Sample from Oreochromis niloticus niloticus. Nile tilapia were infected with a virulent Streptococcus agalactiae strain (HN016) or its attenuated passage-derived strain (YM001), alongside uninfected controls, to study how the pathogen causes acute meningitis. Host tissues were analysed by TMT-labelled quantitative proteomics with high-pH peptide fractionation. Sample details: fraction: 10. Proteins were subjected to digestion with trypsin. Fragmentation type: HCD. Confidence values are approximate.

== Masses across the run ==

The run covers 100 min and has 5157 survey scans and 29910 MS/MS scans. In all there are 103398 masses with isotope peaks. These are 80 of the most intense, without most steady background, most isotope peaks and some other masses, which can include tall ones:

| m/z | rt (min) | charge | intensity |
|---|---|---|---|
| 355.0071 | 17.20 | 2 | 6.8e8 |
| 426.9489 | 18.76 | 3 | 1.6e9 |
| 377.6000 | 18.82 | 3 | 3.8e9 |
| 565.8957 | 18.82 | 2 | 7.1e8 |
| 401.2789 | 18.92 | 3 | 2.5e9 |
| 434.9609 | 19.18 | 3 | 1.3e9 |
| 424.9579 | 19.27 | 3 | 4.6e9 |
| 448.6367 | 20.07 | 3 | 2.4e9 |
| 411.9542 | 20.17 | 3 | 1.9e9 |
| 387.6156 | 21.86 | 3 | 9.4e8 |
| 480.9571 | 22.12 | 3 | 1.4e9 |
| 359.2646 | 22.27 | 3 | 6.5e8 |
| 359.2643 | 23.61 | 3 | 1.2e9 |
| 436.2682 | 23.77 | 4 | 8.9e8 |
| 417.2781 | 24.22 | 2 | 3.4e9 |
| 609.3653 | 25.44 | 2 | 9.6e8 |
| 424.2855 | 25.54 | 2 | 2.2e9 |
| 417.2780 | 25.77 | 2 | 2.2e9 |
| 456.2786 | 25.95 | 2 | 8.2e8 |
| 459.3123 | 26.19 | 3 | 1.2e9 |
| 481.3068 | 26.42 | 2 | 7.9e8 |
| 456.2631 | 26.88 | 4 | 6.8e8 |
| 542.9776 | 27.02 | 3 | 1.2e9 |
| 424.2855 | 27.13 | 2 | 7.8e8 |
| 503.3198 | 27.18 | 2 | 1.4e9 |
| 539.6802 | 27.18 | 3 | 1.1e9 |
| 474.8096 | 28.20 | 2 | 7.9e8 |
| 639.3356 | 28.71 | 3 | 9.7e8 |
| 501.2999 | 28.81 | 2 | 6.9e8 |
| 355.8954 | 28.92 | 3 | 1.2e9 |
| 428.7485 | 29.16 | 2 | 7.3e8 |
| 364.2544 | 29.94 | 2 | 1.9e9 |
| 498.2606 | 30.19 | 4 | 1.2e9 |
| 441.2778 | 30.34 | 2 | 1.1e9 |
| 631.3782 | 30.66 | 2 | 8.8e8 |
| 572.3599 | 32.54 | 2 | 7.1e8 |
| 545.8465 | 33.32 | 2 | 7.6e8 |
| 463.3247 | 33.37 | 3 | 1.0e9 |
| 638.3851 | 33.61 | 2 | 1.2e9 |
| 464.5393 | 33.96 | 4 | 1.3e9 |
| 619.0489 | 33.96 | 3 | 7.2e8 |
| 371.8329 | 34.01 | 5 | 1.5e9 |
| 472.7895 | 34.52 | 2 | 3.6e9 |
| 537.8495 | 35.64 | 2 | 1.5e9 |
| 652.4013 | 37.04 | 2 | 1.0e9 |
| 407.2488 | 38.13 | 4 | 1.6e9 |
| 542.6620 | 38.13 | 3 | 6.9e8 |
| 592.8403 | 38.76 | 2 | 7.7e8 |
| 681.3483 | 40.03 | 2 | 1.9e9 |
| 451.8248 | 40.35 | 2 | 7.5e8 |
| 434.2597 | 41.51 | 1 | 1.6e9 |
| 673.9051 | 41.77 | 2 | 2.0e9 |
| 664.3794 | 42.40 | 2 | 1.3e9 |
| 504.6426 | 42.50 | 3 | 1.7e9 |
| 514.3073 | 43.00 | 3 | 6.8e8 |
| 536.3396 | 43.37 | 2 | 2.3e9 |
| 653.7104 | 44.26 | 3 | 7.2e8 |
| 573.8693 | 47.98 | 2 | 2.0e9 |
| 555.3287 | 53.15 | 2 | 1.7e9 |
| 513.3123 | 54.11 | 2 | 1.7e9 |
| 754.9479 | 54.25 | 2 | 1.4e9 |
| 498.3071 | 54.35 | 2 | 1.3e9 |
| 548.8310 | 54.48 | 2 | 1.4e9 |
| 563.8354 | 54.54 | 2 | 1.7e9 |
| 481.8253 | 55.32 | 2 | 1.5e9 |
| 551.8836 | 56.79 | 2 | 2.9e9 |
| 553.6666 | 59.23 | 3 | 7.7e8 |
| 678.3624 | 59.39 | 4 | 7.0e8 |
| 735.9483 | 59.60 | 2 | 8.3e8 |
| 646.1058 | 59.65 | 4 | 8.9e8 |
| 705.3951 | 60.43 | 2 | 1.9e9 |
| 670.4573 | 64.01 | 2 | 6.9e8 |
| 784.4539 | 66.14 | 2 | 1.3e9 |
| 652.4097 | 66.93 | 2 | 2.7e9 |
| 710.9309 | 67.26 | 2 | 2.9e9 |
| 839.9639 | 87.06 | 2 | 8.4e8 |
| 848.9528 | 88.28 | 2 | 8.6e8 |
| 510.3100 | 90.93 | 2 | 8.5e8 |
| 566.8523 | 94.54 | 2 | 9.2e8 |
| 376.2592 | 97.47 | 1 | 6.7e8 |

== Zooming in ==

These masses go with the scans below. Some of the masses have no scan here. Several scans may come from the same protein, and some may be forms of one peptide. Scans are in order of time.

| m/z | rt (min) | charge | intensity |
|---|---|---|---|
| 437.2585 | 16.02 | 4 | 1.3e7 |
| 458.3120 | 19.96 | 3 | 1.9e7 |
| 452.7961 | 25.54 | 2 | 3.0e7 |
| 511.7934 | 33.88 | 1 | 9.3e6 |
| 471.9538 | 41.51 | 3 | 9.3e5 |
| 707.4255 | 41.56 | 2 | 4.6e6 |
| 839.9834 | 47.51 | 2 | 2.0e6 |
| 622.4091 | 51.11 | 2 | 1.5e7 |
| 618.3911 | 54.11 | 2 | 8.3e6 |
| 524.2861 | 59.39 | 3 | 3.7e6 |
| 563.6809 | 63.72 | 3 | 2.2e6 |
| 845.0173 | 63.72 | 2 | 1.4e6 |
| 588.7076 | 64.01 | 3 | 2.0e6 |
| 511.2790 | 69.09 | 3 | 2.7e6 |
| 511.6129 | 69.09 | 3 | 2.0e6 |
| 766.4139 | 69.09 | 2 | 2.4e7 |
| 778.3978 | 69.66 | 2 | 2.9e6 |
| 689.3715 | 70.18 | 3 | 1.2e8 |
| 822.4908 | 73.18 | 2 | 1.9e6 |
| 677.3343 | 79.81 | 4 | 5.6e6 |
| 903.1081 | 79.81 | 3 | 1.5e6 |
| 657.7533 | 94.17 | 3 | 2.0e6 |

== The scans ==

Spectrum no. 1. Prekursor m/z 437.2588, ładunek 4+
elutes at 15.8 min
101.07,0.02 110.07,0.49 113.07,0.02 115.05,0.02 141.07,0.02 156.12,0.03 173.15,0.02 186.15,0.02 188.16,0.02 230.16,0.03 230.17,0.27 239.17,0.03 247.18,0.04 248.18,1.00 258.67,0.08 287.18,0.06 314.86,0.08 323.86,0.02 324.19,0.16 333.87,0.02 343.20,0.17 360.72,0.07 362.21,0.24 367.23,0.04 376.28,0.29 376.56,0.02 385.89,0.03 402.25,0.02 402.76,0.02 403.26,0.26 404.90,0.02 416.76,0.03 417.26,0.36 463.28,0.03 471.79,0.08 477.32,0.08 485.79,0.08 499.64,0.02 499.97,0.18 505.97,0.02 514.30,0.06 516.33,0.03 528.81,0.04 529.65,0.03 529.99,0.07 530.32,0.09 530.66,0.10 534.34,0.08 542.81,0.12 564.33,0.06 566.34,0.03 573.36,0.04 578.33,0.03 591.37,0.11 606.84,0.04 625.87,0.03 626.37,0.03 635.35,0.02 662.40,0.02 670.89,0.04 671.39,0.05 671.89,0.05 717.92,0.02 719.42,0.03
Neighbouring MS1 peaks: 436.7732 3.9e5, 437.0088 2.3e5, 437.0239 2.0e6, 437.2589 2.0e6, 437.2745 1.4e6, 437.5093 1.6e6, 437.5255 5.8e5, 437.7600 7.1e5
Fragment matches: 376.28 (y1 +K(+229.16)) | 534.34 (y3 +TG) | 591.37 (y4 +G) | 662.40 (y5 +A) | 367.23 (b1 +(+229.16)-H) | 516.33 (y3-H2O) | 258.67 (y3-H2O²⁺) | 573.36 (y4-H2O) | 287.18 (y4-H2O²⁺) | 110.07 (Imm-H) | 230.17 (whole tag)
ID: (+229.16)-HSVFVIGNAGTGK(+229.16) at M+1 - moderate

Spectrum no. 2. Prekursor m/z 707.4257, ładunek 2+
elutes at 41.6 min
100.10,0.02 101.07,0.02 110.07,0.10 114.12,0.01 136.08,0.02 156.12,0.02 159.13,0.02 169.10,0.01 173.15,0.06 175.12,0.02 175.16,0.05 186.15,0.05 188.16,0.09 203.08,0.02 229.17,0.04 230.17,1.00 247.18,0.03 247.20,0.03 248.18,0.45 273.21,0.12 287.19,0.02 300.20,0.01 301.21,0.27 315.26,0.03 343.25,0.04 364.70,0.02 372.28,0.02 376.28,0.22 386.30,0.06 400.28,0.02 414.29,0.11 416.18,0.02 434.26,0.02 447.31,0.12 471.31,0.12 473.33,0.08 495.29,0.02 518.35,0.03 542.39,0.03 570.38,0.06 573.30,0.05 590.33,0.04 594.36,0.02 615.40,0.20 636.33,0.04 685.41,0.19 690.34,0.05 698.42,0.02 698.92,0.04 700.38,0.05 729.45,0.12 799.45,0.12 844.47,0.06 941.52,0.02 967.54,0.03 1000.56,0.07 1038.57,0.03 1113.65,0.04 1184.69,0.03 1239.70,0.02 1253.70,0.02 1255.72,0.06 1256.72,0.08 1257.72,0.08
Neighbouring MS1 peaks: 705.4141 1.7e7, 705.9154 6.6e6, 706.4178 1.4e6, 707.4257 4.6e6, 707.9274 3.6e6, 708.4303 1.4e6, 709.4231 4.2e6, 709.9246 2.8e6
Fragment matches: 376.28 (y1 +K(+229.16)) | 447.31 (y2 +A) | 518.35 (y3 +A) | 615.40 (y4 +P) | 729.45 (y5 +N) | 844.47 (y6 +D) | 1000.56 (y8 +GV) | 1113.65 (y9 +I) | 301.21 (b1 +(+229.16)-A) | 414.29 (b2 +I) | 471.31 (b3 +G) | 570.38 (b4 +V) | 685.41 (b5 +D) | 799.45 (b6 +N) | 967.54 (b8 +PA) | 1038.57 (b9 +A) | 273.21 (a1) | 386.30 (a2) | 542.39 (a4) | 698.42 (precursor-H2O²⁺) | 698.92 (precursor-NH3²⁺) | 169.10 (internal PA) | 230.17 (whole tag)
ID: (+229.16)-AIGVDNPAAK(+229.16) - very high

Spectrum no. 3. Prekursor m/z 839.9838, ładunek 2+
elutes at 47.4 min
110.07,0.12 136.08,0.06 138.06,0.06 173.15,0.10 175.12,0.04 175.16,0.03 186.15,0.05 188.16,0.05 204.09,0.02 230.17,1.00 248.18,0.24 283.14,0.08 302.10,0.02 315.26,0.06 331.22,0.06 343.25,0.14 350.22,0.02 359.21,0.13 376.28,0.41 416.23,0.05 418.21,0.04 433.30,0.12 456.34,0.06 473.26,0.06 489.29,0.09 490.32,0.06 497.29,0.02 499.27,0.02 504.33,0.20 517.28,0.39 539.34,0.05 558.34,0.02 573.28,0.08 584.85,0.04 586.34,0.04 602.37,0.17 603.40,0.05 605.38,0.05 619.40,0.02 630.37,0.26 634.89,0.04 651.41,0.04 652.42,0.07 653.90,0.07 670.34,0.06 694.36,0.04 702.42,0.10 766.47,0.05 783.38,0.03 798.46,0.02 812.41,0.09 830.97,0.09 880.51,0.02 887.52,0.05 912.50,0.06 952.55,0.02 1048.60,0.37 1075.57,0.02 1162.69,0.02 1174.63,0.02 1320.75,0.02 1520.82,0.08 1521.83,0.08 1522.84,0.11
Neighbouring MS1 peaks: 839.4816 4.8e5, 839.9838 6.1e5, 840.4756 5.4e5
Fragment matches: 376.28 (y1 +K(+229.16)) | 504.33 (y2 +Q) | 603.40 (y3 +V) | 766.47 (y4 +Y) | 880.51 (y5 +N) | 1048.60 (y7 +PA) | 359.21 (b1 +(+229.16)-E) | 416.23 (b2 +G) | 517.28 (b3 +T) | 630.37 (b4 +I) | 798.46 (b6 +PA) | 912.50 (b7 +N) | 1075.57 (b8 +Y) | 1174.63 (b9 +V) | 499.27 (b3-H2O) | 331.22 (a1) | 489.29 (a3) | 602.37 (a4) | 830.97 (precursor-NH3²⁺) | 283.14 (internal PAN) | 136.08 (Imm-Y) | 230.17 (whole tag)
ID: (+229.16)-EGTIPANYVQK(+229.16) at M+1 - very high

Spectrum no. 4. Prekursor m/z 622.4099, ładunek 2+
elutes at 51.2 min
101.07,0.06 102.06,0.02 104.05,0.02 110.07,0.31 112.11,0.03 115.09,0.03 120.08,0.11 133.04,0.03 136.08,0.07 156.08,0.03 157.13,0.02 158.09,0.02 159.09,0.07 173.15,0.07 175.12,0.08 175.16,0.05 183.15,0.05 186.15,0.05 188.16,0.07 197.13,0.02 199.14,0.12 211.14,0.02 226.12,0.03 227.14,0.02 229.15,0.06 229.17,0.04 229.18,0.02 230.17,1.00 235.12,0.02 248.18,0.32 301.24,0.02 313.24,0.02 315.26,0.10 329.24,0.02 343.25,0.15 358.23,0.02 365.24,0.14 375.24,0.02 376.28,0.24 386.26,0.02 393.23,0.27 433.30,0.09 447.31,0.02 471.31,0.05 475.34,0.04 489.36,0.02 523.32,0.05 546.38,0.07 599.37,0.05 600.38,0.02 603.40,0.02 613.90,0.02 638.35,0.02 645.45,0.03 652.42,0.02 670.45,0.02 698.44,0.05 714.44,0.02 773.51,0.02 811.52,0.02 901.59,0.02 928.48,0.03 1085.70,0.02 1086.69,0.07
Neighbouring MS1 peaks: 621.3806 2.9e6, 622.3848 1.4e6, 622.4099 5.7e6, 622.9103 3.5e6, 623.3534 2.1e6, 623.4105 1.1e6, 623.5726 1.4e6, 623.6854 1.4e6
Fragment matches: 376.28 (y1 +K(+229.16)) | 433.30 (y2 +G) | 546.38 (y3 +I) | 645.45 (y4 +V) | 773.51 (y5 +Q) | 343.25 (b1 +(+229.16)-L) | 471.31 (b2 +Q) | 599.37 (b3 +Q) | 698.44 (b4 +V) | 811.52 (b5 +I) | 315.26 (a1) | 670.45 (a4) | 613.90 (precursor-NH3²⁺) | 101.07 (Imm-Q) | 230.17 (whole tag)
ID: (+229.16)-LQQVIGK(+229.16) - high

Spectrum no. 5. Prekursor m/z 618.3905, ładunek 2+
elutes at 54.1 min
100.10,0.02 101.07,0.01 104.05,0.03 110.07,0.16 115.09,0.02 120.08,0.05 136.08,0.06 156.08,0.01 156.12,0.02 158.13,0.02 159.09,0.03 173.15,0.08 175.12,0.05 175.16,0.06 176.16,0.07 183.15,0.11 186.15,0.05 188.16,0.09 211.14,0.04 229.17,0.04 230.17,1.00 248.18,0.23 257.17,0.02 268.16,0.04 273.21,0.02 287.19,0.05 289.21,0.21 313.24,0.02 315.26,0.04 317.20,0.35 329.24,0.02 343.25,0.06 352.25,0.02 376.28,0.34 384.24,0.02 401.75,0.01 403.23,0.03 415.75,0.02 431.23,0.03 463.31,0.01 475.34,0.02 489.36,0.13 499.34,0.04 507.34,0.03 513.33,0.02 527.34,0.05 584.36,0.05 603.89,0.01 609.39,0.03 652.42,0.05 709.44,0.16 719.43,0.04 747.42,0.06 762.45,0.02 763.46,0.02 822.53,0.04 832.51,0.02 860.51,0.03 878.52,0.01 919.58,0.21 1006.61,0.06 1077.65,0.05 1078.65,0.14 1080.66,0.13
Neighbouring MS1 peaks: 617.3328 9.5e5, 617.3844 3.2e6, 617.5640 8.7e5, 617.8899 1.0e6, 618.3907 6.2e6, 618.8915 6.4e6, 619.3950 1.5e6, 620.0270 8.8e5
Fragment matches: 376.28 (y1 +K(+229.16)) | 489.36 (y2 +L) | 652.42 (y3 +Y) | 709.44 (y4 +G) | 822.53 (y5 +I) | 919.58 (y6 +P) | 317.20 (b1 +(+229.16)-S) | 527.34 (b3 +PI) | 584.36 (b4 +G) | 747.42 (b5 +Y) | 860.51 (b6 +L) | 289.21 (a1) | 499.34 (a3) | 719.43 (a5) | 832.51 (a6) | 609.39 (precursor-H2O²⁺) | 268.16 (internal PIG) | 431.23 (internal PIGY) | 136.08 (Imm-Y) | 230.17 (whole tag)
ID: (+229.16)-SPIGYLK(+229.16) - very high

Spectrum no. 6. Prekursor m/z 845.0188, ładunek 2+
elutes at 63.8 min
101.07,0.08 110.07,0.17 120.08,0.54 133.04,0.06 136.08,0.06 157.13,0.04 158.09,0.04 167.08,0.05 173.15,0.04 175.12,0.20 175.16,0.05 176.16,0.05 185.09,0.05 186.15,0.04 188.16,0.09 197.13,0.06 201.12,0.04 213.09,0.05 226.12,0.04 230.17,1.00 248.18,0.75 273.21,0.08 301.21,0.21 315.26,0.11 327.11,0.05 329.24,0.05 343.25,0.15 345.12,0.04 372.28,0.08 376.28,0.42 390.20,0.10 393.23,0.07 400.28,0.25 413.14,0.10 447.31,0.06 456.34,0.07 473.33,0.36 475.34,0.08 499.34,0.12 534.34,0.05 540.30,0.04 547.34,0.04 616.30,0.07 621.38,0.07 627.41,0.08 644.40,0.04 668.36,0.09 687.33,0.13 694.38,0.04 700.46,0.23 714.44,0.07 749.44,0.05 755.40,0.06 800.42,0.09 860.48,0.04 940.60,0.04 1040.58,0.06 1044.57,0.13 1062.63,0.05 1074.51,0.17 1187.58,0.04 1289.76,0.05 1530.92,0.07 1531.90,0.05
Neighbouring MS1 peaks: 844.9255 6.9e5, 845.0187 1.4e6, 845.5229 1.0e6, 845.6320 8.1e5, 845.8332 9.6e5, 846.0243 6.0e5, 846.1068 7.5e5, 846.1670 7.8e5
Fragment matches: 376.28 (y1 +K(+229.16)) | 447.31 (y2 +A) | 534.34 (y3 +S) | 621.38 (y4 +S) | 749.44 (y5 +Q) | 1062.63 (y8 +SLL) | 1289.76 (y10 +VQ) | 301.21 (b1 +(+229.16)-A) | 400.28 (b2 +V) | 499.34 (b3 +V) | 627.41 (b4 +Q) | 714.44 (b5 +S) | 940.60 (b7 +LL) | 273.21 (a1) | 372.28 (a2) | 101.07 (Imm-Q) | 230.17 (whole tag)
ID: (+229.16)-AVVQSLLQSSAK(+229.16) - very high

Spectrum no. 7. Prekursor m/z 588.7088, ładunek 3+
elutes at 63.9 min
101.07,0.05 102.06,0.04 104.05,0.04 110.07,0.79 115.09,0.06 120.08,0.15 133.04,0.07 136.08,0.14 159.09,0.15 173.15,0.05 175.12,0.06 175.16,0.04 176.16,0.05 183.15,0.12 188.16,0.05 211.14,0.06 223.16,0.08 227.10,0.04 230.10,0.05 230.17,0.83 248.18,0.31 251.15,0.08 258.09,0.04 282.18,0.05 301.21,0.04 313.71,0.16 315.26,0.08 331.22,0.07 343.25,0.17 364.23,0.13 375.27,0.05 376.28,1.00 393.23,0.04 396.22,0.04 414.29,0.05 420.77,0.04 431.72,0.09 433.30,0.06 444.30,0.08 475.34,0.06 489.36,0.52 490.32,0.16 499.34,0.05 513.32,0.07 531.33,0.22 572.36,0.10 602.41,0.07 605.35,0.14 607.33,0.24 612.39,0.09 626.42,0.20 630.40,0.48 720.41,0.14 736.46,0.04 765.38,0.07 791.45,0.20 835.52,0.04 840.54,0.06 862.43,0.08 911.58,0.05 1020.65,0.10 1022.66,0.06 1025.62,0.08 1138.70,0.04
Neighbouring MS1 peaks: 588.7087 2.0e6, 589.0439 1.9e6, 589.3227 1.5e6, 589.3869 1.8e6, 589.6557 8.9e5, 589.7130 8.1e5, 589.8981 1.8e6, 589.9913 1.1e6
Fragment matches: 376.28 (y1 +K(+229.16)) | 489.36 (y2 +I) | 626.42 (y3 +H) | 313.71 (y3²⁺) | 331.22 (b1 +(+229.16)-T) | 444.30 (b2 +I) | 531.33 (b3 +S) | 630.40 (b4 +V) | 840.54 (b6 +PI) | 911.58 (b7 +A) | 1025.62 (b8 +N) | 1138.70 (b9 +L) | 513.32 (b3-H2O) | 612.39 (b4-H2O) | 602.41 (a4) | 183.15 (internal PI-CO) | 211.14 (internal PI) | 223.16 (internal LH-CO) | 251.15 (internal LH) | 282.18 (internal PIA) | 396.22 (internal PIAN) | 110.07 (Imm-H) | 230.17 (whole tag)
ID: (+229.16)-TISVPIANLHIK(+229.16) - very high

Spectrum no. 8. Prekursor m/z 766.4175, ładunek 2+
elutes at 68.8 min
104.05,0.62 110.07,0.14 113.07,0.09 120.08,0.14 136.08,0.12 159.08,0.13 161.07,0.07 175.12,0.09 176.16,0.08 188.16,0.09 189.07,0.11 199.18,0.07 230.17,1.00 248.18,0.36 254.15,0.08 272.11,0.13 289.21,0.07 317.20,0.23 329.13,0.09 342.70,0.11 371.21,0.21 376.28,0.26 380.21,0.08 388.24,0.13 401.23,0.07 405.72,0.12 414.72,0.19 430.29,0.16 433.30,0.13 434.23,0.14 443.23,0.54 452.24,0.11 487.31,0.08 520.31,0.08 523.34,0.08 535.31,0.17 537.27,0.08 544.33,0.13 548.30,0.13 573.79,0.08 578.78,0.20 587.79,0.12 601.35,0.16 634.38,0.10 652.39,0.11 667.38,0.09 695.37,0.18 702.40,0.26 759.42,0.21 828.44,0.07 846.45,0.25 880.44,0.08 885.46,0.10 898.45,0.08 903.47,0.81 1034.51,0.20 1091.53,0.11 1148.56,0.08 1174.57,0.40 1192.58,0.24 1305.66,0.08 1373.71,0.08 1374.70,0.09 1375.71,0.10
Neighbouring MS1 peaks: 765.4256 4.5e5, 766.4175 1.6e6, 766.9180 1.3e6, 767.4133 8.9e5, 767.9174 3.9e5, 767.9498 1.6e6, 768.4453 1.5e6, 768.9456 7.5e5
Fragment matches: 376.28 (y1 +K(+229.16)) | 523.34 (y2 +F) | 652.39 (y3 +E) | 898.45 (y5 +MD) | 317.20 (b1 +(+229.16)-S) | 388.24 (b2 +A) | 535.31 (b3 +F) | 634.38 (b4 +V) | 880.44 (b6 +MD) | 289.21 (a1) | 104.05 (Imm-M) | 120.08 (Imm-F) | 230.17 (whole tag)
ID: (+229.16)-SAFVMDEFK(+229.16) - very high

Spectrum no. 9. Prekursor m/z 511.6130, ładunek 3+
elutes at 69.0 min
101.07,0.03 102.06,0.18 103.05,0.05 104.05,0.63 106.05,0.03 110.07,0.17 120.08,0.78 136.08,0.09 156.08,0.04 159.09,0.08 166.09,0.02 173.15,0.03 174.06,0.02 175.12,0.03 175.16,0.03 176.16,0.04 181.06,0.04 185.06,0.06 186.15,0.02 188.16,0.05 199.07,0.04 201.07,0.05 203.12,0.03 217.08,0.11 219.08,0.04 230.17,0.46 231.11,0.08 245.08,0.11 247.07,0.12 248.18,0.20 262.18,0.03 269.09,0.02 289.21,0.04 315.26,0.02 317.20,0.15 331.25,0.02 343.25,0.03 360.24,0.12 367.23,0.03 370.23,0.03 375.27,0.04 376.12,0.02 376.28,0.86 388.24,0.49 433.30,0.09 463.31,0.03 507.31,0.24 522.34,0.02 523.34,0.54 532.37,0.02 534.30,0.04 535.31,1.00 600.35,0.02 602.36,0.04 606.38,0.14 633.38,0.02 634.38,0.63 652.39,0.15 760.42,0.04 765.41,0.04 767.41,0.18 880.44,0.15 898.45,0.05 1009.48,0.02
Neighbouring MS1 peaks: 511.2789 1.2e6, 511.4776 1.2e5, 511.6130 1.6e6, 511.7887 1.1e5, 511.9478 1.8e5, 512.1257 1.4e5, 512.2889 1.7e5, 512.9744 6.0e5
Fragment matches: 376.28 (y1 +K(+229.16)) | 523.34 (y2 +F) | 262.18 (y2²⁺) | 652.39 (y3 +E) | 767.41 (y4 +D) | 898.45 (y5 +M) | 317.20 (b1 +(+229.16)-S) | 388.24 (b2 +A) | 535.31 (b3 +F) | 634.38 (b4 +V) | 765.41 (b5 +M) | 880.44 (b6 +D) | 1009.48 (b7 +E) | 370.23 (b2-H2O) | 289.21 (a1) | 360.24 (a2) | 507.31 (a3) | 606.38 (a4) | 217.08 (internal DE-CO) | 219.08 (internal MD-CO) | 245.08 (internal DE) | 247.07 (internal MD) | 376.12 (internal MDE) | 102.06 (Imm-E) | 104.05 (Imm-M) | 120.08 (Imm-F) | 230.17 (whole tag)
ID: (+229.16)-SAFVMDEFK(+229.16) at M+1 - very high

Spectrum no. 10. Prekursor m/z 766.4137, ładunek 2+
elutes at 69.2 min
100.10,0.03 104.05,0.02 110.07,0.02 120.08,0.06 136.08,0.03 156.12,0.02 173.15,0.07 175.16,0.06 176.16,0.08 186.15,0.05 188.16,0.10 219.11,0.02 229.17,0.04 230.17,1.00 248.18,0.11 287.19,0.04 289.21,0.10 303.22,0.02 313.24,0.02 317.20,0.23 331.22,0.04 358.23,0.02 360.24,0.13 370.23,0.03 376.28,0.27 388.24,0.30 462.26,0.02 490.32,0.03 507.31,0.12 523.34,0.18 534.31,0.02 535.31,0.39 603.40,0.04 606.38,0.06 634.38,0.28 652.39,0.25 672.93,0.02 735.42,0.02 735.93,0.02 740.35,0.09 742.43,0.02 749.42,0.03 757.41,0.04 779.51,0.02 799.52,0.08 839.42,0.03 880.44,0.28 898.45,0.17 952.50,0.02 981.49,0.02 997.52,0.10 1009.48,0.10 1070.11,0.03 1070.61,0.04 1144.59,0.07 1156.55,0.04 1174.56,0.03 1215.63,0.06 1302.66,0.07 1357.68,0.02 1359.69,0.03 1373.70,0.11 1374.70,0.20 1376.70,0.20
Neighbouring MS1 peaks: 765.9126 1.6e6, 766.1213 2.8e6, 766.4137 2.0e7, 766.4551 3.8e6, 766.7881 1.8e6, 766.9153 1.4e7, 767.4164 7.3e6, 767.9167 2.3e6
Same precursor as scan 8 and at about the same time. Shared peaks include scan 8's b2, b3, b4, b6, y1, y2, y3 and y5.
Fragment matches: 376.28 (y1 +K(+229.16)) | 523.34 (y2 +F) | 652.39 (y3 +E) | 898.45 (y5 +MD) | 997.52 (y6 +V) | 1144.59 (y7 +F) | 1215.63 (y8 +A) | 317.20 (b1 +(+229.16)-S) | 388.24 (b2 +A) | 535.31 (b3 +F) | 634.38 (b4 +V) | 880.44 (b6 +MD) | 1009.48 (b7 +E) | 1156.55 (b8 +F) | 370.23 (b2-H2O) | 289.21 (a1) | 360.24 (a2) | 507.31 (a3) | 606.38 (a4) | 981.49 (a7) | 757.41 (precursor-H2O²⁺) | 219.11 (internal AF) | 104.05 (Imm-M) | 120.08 (Imm-F) | 230.17 (whole tag)
ID: (+229.16)-SAFVMDEFK(+229.16) - very high

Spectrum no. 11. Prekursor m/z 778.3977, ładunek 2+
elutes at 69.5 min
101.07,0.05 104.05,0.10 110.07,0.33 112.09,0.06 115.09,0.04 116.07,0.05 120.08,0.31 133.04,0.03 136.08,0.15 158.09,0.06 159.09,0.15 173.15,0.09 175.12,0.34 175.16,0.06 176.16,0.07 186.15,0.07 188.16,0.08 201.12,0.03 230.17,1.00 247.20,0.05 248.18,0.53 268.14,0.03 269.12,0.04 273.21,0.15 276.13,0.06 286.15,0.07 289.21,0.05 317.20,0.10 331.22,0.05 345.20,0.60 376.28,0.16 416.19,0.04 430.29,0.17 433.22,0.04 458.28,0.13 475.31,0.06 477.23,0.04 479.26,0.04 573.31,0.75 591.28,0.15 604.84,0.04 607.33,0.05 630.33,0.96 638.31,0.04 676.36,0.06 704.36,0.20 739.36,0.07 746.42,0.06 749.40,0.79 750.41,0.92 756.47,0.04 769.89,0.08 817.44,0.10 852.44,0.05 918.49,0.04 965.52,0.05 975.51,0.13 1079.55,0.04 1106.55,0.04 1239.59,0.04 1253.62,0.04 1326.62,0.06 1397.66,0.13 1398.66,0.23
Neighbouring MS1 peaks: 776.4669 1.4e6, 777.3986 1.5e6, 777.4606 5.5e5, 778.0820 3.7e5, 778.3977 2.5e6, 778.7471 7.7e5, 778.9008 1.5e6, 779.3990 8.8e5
Fragment matches: 175.12 (y1 +R) | 638.31 (y5) | 739.36 (y6 +T) | 852.44 (y7 +I) | 965.52 (y8 +L) | 1079.55 (y9 +N) | 1239.59 (y10 +C(+57.02)) | 317.20 (b1 +(+229.16)-S) | 477.23 (b2 +C(+57.02)) | 591.28 (b3 +N) | 704.36 (b4 +L) | 817.44 (b5 +I) | 918.49 (b6 +T) | 975.51 (b7 +G) | 1106.55 (b8 +M) | 1253.62 (b9 +F) | 158.09 (y1-NH3) | 286.15 (y2-NH3) | 433.22 (y3-NH3) | 289.21 (a1) | 676.36 (a4) | 769.89 (precursor-NH3²⁺) | 101.07 (Imm-Q) | 104.05 (Imm-M) | 112.09 (Imm-R-NH3) | 120.08 (Imm-F) | 133.04 (Imm-C(cam)) | 230.17 (whole tag)
ID: (+229.16)-SC(+57.02)NLITGMFQR - very high

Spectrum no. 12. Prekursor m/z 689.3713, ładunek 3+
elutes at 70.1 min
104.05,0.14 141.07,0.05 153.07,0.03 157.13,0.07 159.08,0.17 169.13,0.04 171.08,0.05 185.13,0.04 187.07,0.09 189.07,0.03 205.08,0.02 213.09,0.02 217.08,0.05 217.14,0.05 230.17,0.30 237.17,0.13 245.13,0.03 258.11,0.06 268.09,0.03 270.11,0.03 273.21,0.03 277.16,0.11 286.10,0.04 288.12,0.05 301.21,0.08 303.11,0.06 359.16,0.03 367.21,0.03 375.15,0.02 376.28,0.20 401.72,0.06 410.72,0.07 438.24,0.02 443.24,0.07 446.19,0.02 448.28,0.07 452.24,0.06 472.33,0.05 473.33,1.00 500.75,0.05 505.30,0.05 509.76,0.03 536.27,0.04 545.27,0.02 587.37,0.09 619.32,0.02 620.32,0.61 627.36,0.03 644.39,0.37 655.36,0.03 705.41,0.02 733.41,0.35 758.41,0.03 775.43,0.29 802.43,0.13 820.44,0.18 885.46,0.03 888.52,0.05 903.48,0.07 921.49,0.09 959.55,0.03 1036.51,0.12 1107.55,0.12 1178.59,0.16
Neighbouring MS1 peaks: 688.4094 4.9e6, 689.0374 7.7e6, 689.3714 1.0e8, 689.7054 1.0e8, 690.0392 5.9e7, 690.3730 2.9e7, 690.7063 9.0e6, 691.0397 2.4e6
Fragment matches: -
ID: no confident match

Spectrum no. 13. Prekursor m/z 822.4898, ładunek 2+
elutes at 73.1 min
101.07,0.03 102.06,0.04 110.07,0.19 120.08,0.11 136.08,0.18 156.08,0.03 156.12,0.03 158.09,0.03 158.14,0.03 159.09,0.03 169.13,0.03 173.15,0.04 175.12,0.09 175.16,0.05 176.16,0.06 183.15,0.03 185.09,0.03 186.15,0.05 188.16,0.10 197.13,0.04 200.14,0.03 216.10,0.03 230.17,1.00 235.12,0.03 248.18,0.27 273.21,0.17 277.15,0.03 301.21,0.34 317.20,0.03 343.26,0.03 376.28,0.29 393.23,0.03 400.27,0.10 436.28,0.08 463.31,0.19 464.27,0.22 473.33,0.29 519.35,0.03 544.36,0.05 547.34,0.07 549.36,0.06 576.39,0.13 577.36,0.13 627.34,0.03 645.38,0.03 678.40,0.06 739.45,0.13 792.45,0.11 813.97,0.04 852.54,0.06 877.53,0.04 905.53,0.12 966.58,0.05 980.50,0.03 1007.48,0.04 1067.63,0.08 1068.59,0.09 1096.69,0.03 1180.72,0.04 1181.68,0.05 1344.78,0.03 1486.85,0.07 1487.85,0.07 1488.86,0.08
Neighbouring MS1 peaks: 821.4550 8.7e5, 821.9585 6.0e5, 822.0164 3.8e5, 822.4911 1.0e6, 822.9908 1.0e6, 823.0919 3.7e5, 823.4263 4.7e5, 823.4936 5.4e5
Fragment matches: 376.28 (y1 +K(+229.16)) | 463.31 (y2 +S) | 576.39 (y3 +L) | 739.45 (y4 +Y) | 852.54 (y5 +L) | 966.58 (y6 +N) | 1067.63 (y7 +T) | 1180.72 (y8 +L) | 301.21 (b1 +(+229.16)-A) | 464.27 (b2 +Y) | 577.36 (b3 +L) | 678.40 (b4 +T) | 792.45 (b5 +N) | 905.53 (b6 +L) | 1068.59 (b7 +Y) | 1181.68 (b8 +L) | 273.21 (a1) | 436.28 (a2) | 549.36 (a3) | 877.53 (a6) | 813.97 (precursor-NH3²⁺) | 216.10 (internal TN) | 277.15 (internal YL) | 136.08 (Imm-Y) | 230.17 (whole tag)
ID: (+229.16)-AYLTNLYLSK(+229.16) - very high

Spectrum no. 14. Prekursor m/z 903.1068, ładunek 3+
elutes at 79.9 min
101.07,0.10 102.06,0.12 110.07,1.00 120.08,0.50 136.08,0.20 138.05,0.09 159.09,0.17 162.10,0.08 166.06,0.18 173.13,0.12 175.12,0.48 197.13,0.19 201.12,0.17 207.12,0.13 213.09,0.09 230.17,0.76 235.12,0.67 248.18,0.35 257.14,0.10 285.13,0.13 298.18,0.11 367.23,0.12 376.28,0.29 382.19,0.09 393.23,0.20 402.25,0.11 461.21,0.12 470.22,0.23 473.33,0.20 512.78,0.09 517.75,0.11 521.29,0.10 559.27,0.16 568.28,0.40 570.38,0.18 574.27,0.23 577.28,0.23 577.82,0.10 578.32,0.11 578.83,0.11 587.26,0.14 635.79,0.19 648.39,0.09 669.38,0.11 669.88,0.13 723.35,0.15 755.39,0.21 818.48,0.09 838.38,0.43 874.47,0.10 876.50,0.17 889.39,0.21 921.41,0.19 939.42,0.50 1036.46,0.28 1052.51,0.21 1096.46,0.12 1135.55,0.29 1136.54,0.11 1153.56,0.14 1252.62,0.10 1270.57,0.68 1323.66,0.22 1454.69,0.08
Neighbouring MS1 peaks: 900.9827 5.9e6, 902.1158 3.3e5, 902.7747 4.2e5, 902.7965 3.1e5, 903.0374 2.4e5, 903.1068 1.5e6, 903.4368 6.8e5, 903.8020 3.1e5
Fragment matches: 175.12 (y1 +R) | 574.27 (y4 +HFD) | 889.39 (y6 +WE) | 1036.46 (y7 +F) | 587.26 (y8²⁺ +H) | 1270.57 (y9 +P) | 635.79 (y9²⁺) | 1454.69 (y11 +AI) | 393.23 (b1 +(+229.16)-Y) | 723.35 (b4 +SNE) | 838.38 (b5 +D) | 939.42 (b6 +T) | 1052.51 (b7 +L) | 1153.56 (b8 +T) | 1252.62 (b9 +V) | 1323.66 (b10 +A) | 1135.55 (b17²⁺) | 577.28 (b3-NH3) | 921.41 (b6-H2O) | 1136.54 (b8-NH3) | 173.13 (internal TV-CO) | 201.12 (internal TV) | 207.12 (internal PH-CO) | 235.12 (internal PH) | 257.14 (internal HF-CO) | 285.13 (internal HF) | 382.19 (internal PHF) | 102.06 (Imm-E) | 110.07 (Imm-H) | 120.08 (Imm-F) | 136.08 (Imm-Y) | 159.09 (Imm-W) | 230.17 (whole tag)
ID: (+229.16)-YSNEDTLTVAIPHFWEHFDR at M+1 - very high

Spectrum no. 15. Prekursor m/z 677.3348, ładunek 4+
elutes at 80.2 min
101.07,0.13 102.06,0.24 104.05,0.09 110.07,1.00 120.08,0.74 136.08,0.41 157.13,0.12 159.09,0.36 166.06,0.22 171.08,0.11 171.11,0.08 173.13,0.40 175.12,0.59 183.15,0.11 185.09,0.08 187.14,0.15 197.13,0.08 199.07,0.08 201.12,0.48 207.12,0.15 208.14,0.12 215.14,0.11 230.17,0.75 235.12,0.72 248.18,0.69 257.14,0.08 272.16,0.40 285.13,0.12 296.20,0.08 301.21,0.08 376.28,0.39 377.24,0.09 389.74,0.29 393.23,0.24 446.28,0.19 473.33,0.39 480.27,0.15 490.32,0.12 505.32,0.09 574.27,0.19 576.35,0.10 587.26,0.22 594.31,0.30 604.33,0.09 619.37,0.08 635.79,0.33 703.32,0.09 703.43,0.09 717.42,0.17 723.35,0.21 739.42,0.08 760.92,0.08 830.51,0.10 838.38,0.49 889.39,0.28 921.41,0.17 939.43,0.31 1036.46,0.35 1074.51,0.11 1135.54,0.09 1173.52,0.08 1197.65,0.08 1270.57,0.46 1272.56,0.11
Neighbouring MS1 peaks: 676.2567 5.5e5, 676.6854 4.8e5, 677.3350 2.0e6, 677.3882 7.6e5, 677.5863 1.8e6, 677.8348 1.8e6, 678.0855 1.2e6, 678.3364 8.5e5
Fragment matches: 175.12 (y1 +R) | 574.27 (y4 +HFD) | 703.32 (y5 +E) | 889.39 (y6 +W) | 1036.46 (y7 +F) | 1173.52 (y8 +H) | 587.26 (y8²⁺) | 1270.57 (y9 +P) | 635.79 (y9²⁺) | 393.23 (b1 +(+229.16)-Y) | 480.27 (b2 +S) | 594.31 (b3 +N) | 723.35 (b4 +E) | 838.38 (b5 +D) | 939.43 (b6 +T) | 921.41 (b6-H2O) | 171.11 (internal VA) | 173.13 (internal TV-CO) | 187.14 (internal TL-CO) | 197.13 (internal TL-H2O) | 201.12 (internal TV) | 207.12 (internal PH-CO) | 215.14 (internal TL) | 235.12 (internal PH) | 257.14 (internal HF-CO) | 272.16 (internal TVA) | 285.13 (internal HF) | 102.06 (Imm-E) | 110.07 (Imm-H) | 120.08 (Imm-F) | 136.08 (Imm-Y) | 159.09 (Imm-W) | 230.17 (whole tag)
ID: (+229.16)-YSNEDTLTVAIPHFWEHFDR - very high

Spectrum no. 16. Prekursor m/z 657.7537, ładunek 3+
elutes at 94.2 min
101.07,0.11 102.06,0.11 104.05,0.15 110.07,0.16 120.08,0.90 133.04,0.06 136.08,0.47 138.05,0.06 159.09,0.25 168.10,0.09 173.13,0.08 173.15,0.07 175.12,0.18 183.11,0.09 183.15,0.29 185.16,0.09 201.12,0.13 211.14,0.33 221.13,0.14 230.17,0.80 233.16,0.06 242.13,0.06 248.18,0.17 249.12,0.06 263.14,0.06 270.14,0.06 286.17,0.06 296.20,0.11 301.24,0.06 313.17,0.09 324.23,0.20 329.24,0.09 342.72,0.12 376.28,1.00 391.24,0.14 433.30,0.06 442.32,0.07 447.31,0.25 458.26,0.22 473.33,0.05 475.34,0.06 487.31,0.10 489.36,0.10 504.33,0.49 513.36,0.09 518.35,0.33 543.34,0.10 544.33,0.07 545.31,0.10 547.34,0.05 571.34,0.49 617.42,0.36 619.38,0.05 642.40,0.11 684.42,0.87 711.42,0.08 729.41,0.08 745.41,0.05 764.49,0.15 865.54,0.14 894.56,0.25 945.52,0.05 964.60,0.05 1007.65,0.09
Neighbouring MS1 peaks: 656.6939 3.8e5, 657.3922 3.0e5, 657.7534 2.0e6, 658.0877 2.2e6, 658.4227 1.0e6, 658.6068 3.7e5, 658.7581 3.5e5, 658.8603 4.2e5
Fragment matches: 376.28 (y1 +K(+229.16)) | 504.33 (y2 +Q) | 617.42 (y3 +L) | 764.49 (y4 +F) | 865.54 (y5 +T) | 964.60 (y6 +V) | 458.26 (b2 +(+229.16)-NN) | 571.34 (b3 +L) | 684.42 (b4 +I) | 894.56 (b6 +PI) | 1007.65 (b7 +L) | 487.31 (y2-NH3) | 543.34 (a3) | 173.13 (internal VT-CO) | 183.11 (internal VT-H2O) | 183.15 (internal IP-CO) | 201.12 (internal VT) | 211.14 (internal IP) | 221.13 (internal TF-CO) | 249.12 (internal TF) | 324.23 (internal LIP) | 101.07 (Imm-Q) | 120.08 (Imm-F) | 230.17 (whole tag)
ID: (+229.16)-NNLIPILVTFLQK(+229.16) - very high

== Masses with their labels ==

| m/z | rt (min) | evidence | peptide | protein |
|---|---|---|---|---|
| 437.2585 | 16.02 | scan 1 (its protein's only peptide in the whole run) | (+229.16)-HSVFVIGNAGTGK(+229.16) at M+1 (uncertain) | dnah9, if the peptide is right (rests on one peptide) |
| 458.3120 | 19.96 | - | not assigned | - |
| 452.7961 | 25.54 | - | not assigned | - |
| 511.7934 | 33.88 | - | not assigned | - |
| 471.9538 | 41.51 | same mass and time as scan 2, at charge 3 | (+229.16)-AIGVDNPAAK(+229.16) | CCT2 |
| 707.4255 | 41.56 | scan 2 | (+229.16)-AIGVDNPAAK(+229.16) | CCT2 |
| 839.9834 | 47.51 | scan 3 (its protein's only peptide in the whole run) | (+229.16)-EGTIPANYVQK(+229.16) at M+1 | CSK (rests on one peptide) |
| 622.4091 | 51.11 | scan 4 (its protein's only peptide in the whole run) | (+229.16)-LQQVIGK(+229.16) | CSK (rests on one peptide) |
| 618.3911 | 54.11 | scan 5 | (+229.16)-SPIGYLK(+229.16) | nt5c1bb |
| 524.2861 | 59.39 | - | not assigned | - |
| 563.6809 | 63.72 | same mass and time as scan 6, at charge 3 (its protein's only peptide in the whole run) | (+229.16)-AVVQSLLQSSAK(+229.16) | hpgd (rests on one peptide) |
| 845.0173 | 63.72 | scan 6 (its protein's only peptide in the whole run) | (+229.16)-AVVQSLLQSSAK(+229.16) | hpgd (rests on one peptide) |
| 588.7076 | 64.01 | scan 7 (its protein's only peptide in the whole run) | (+229.16)-TISVPIANLHIK(+229.16) | npm3 (rests on one peptide) |
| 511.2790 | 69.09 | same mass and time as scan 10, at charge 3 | (+229.16)-SAFVMDEFK(+229.16) | EEF1G |
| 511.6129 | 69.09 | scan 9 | (+229.16)-SAFVMDEFK(+229.16) at M+1 | EEF1G |
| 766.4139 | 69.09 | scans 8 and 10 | (+229.16)-SAFVMDEFK(+229.16) | EEF1G |
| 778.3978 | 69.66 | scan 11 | (+229.16)-SC(+57.02)NLITGMFQR | EEF1G |
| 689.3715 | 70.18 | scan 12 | not assigned | - |
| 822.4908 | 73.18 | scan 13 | (+229.16)-AYLTNLYLSK(+229.16) | nt5c1bb |
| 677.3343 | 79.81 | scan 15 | (+229.16)-YSNEDTLTVAIPHFWEHFDR | EEF1G |
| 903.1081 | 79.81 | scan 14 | (+229.16)-YSNEDTLTVAIPHFWEHFDR at M+1 | EEF1G |
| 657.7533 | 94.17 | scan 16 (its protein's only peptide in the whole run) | (+229.16)-NNLIPILVTFLQK(+229.16) | MYO1G (rests on one peptide) |

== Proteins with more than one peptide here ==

- Scans 3 and 4: 2 peptides of Tyrosine-protein kinase (CSK, A0A669BE70). These scans cover residues 97-107 and 237-243 of its 491 residues.
- Scans 5 and 13: 2 peptides of 5'-nucleotidase, cytosolic IB b (nt5c1bb, I3JEX0). These scans cover residues 153-169 of its 363 residues.
- Scans 8, 9, 10, 11, 14 and 15: 3 peptides of Eukaryotic translation elongation factor 1 gamma (EEF1G, A0A669B9X7). These scans cover residues 299-307, 310-329 and 351-361 of its 450 residues.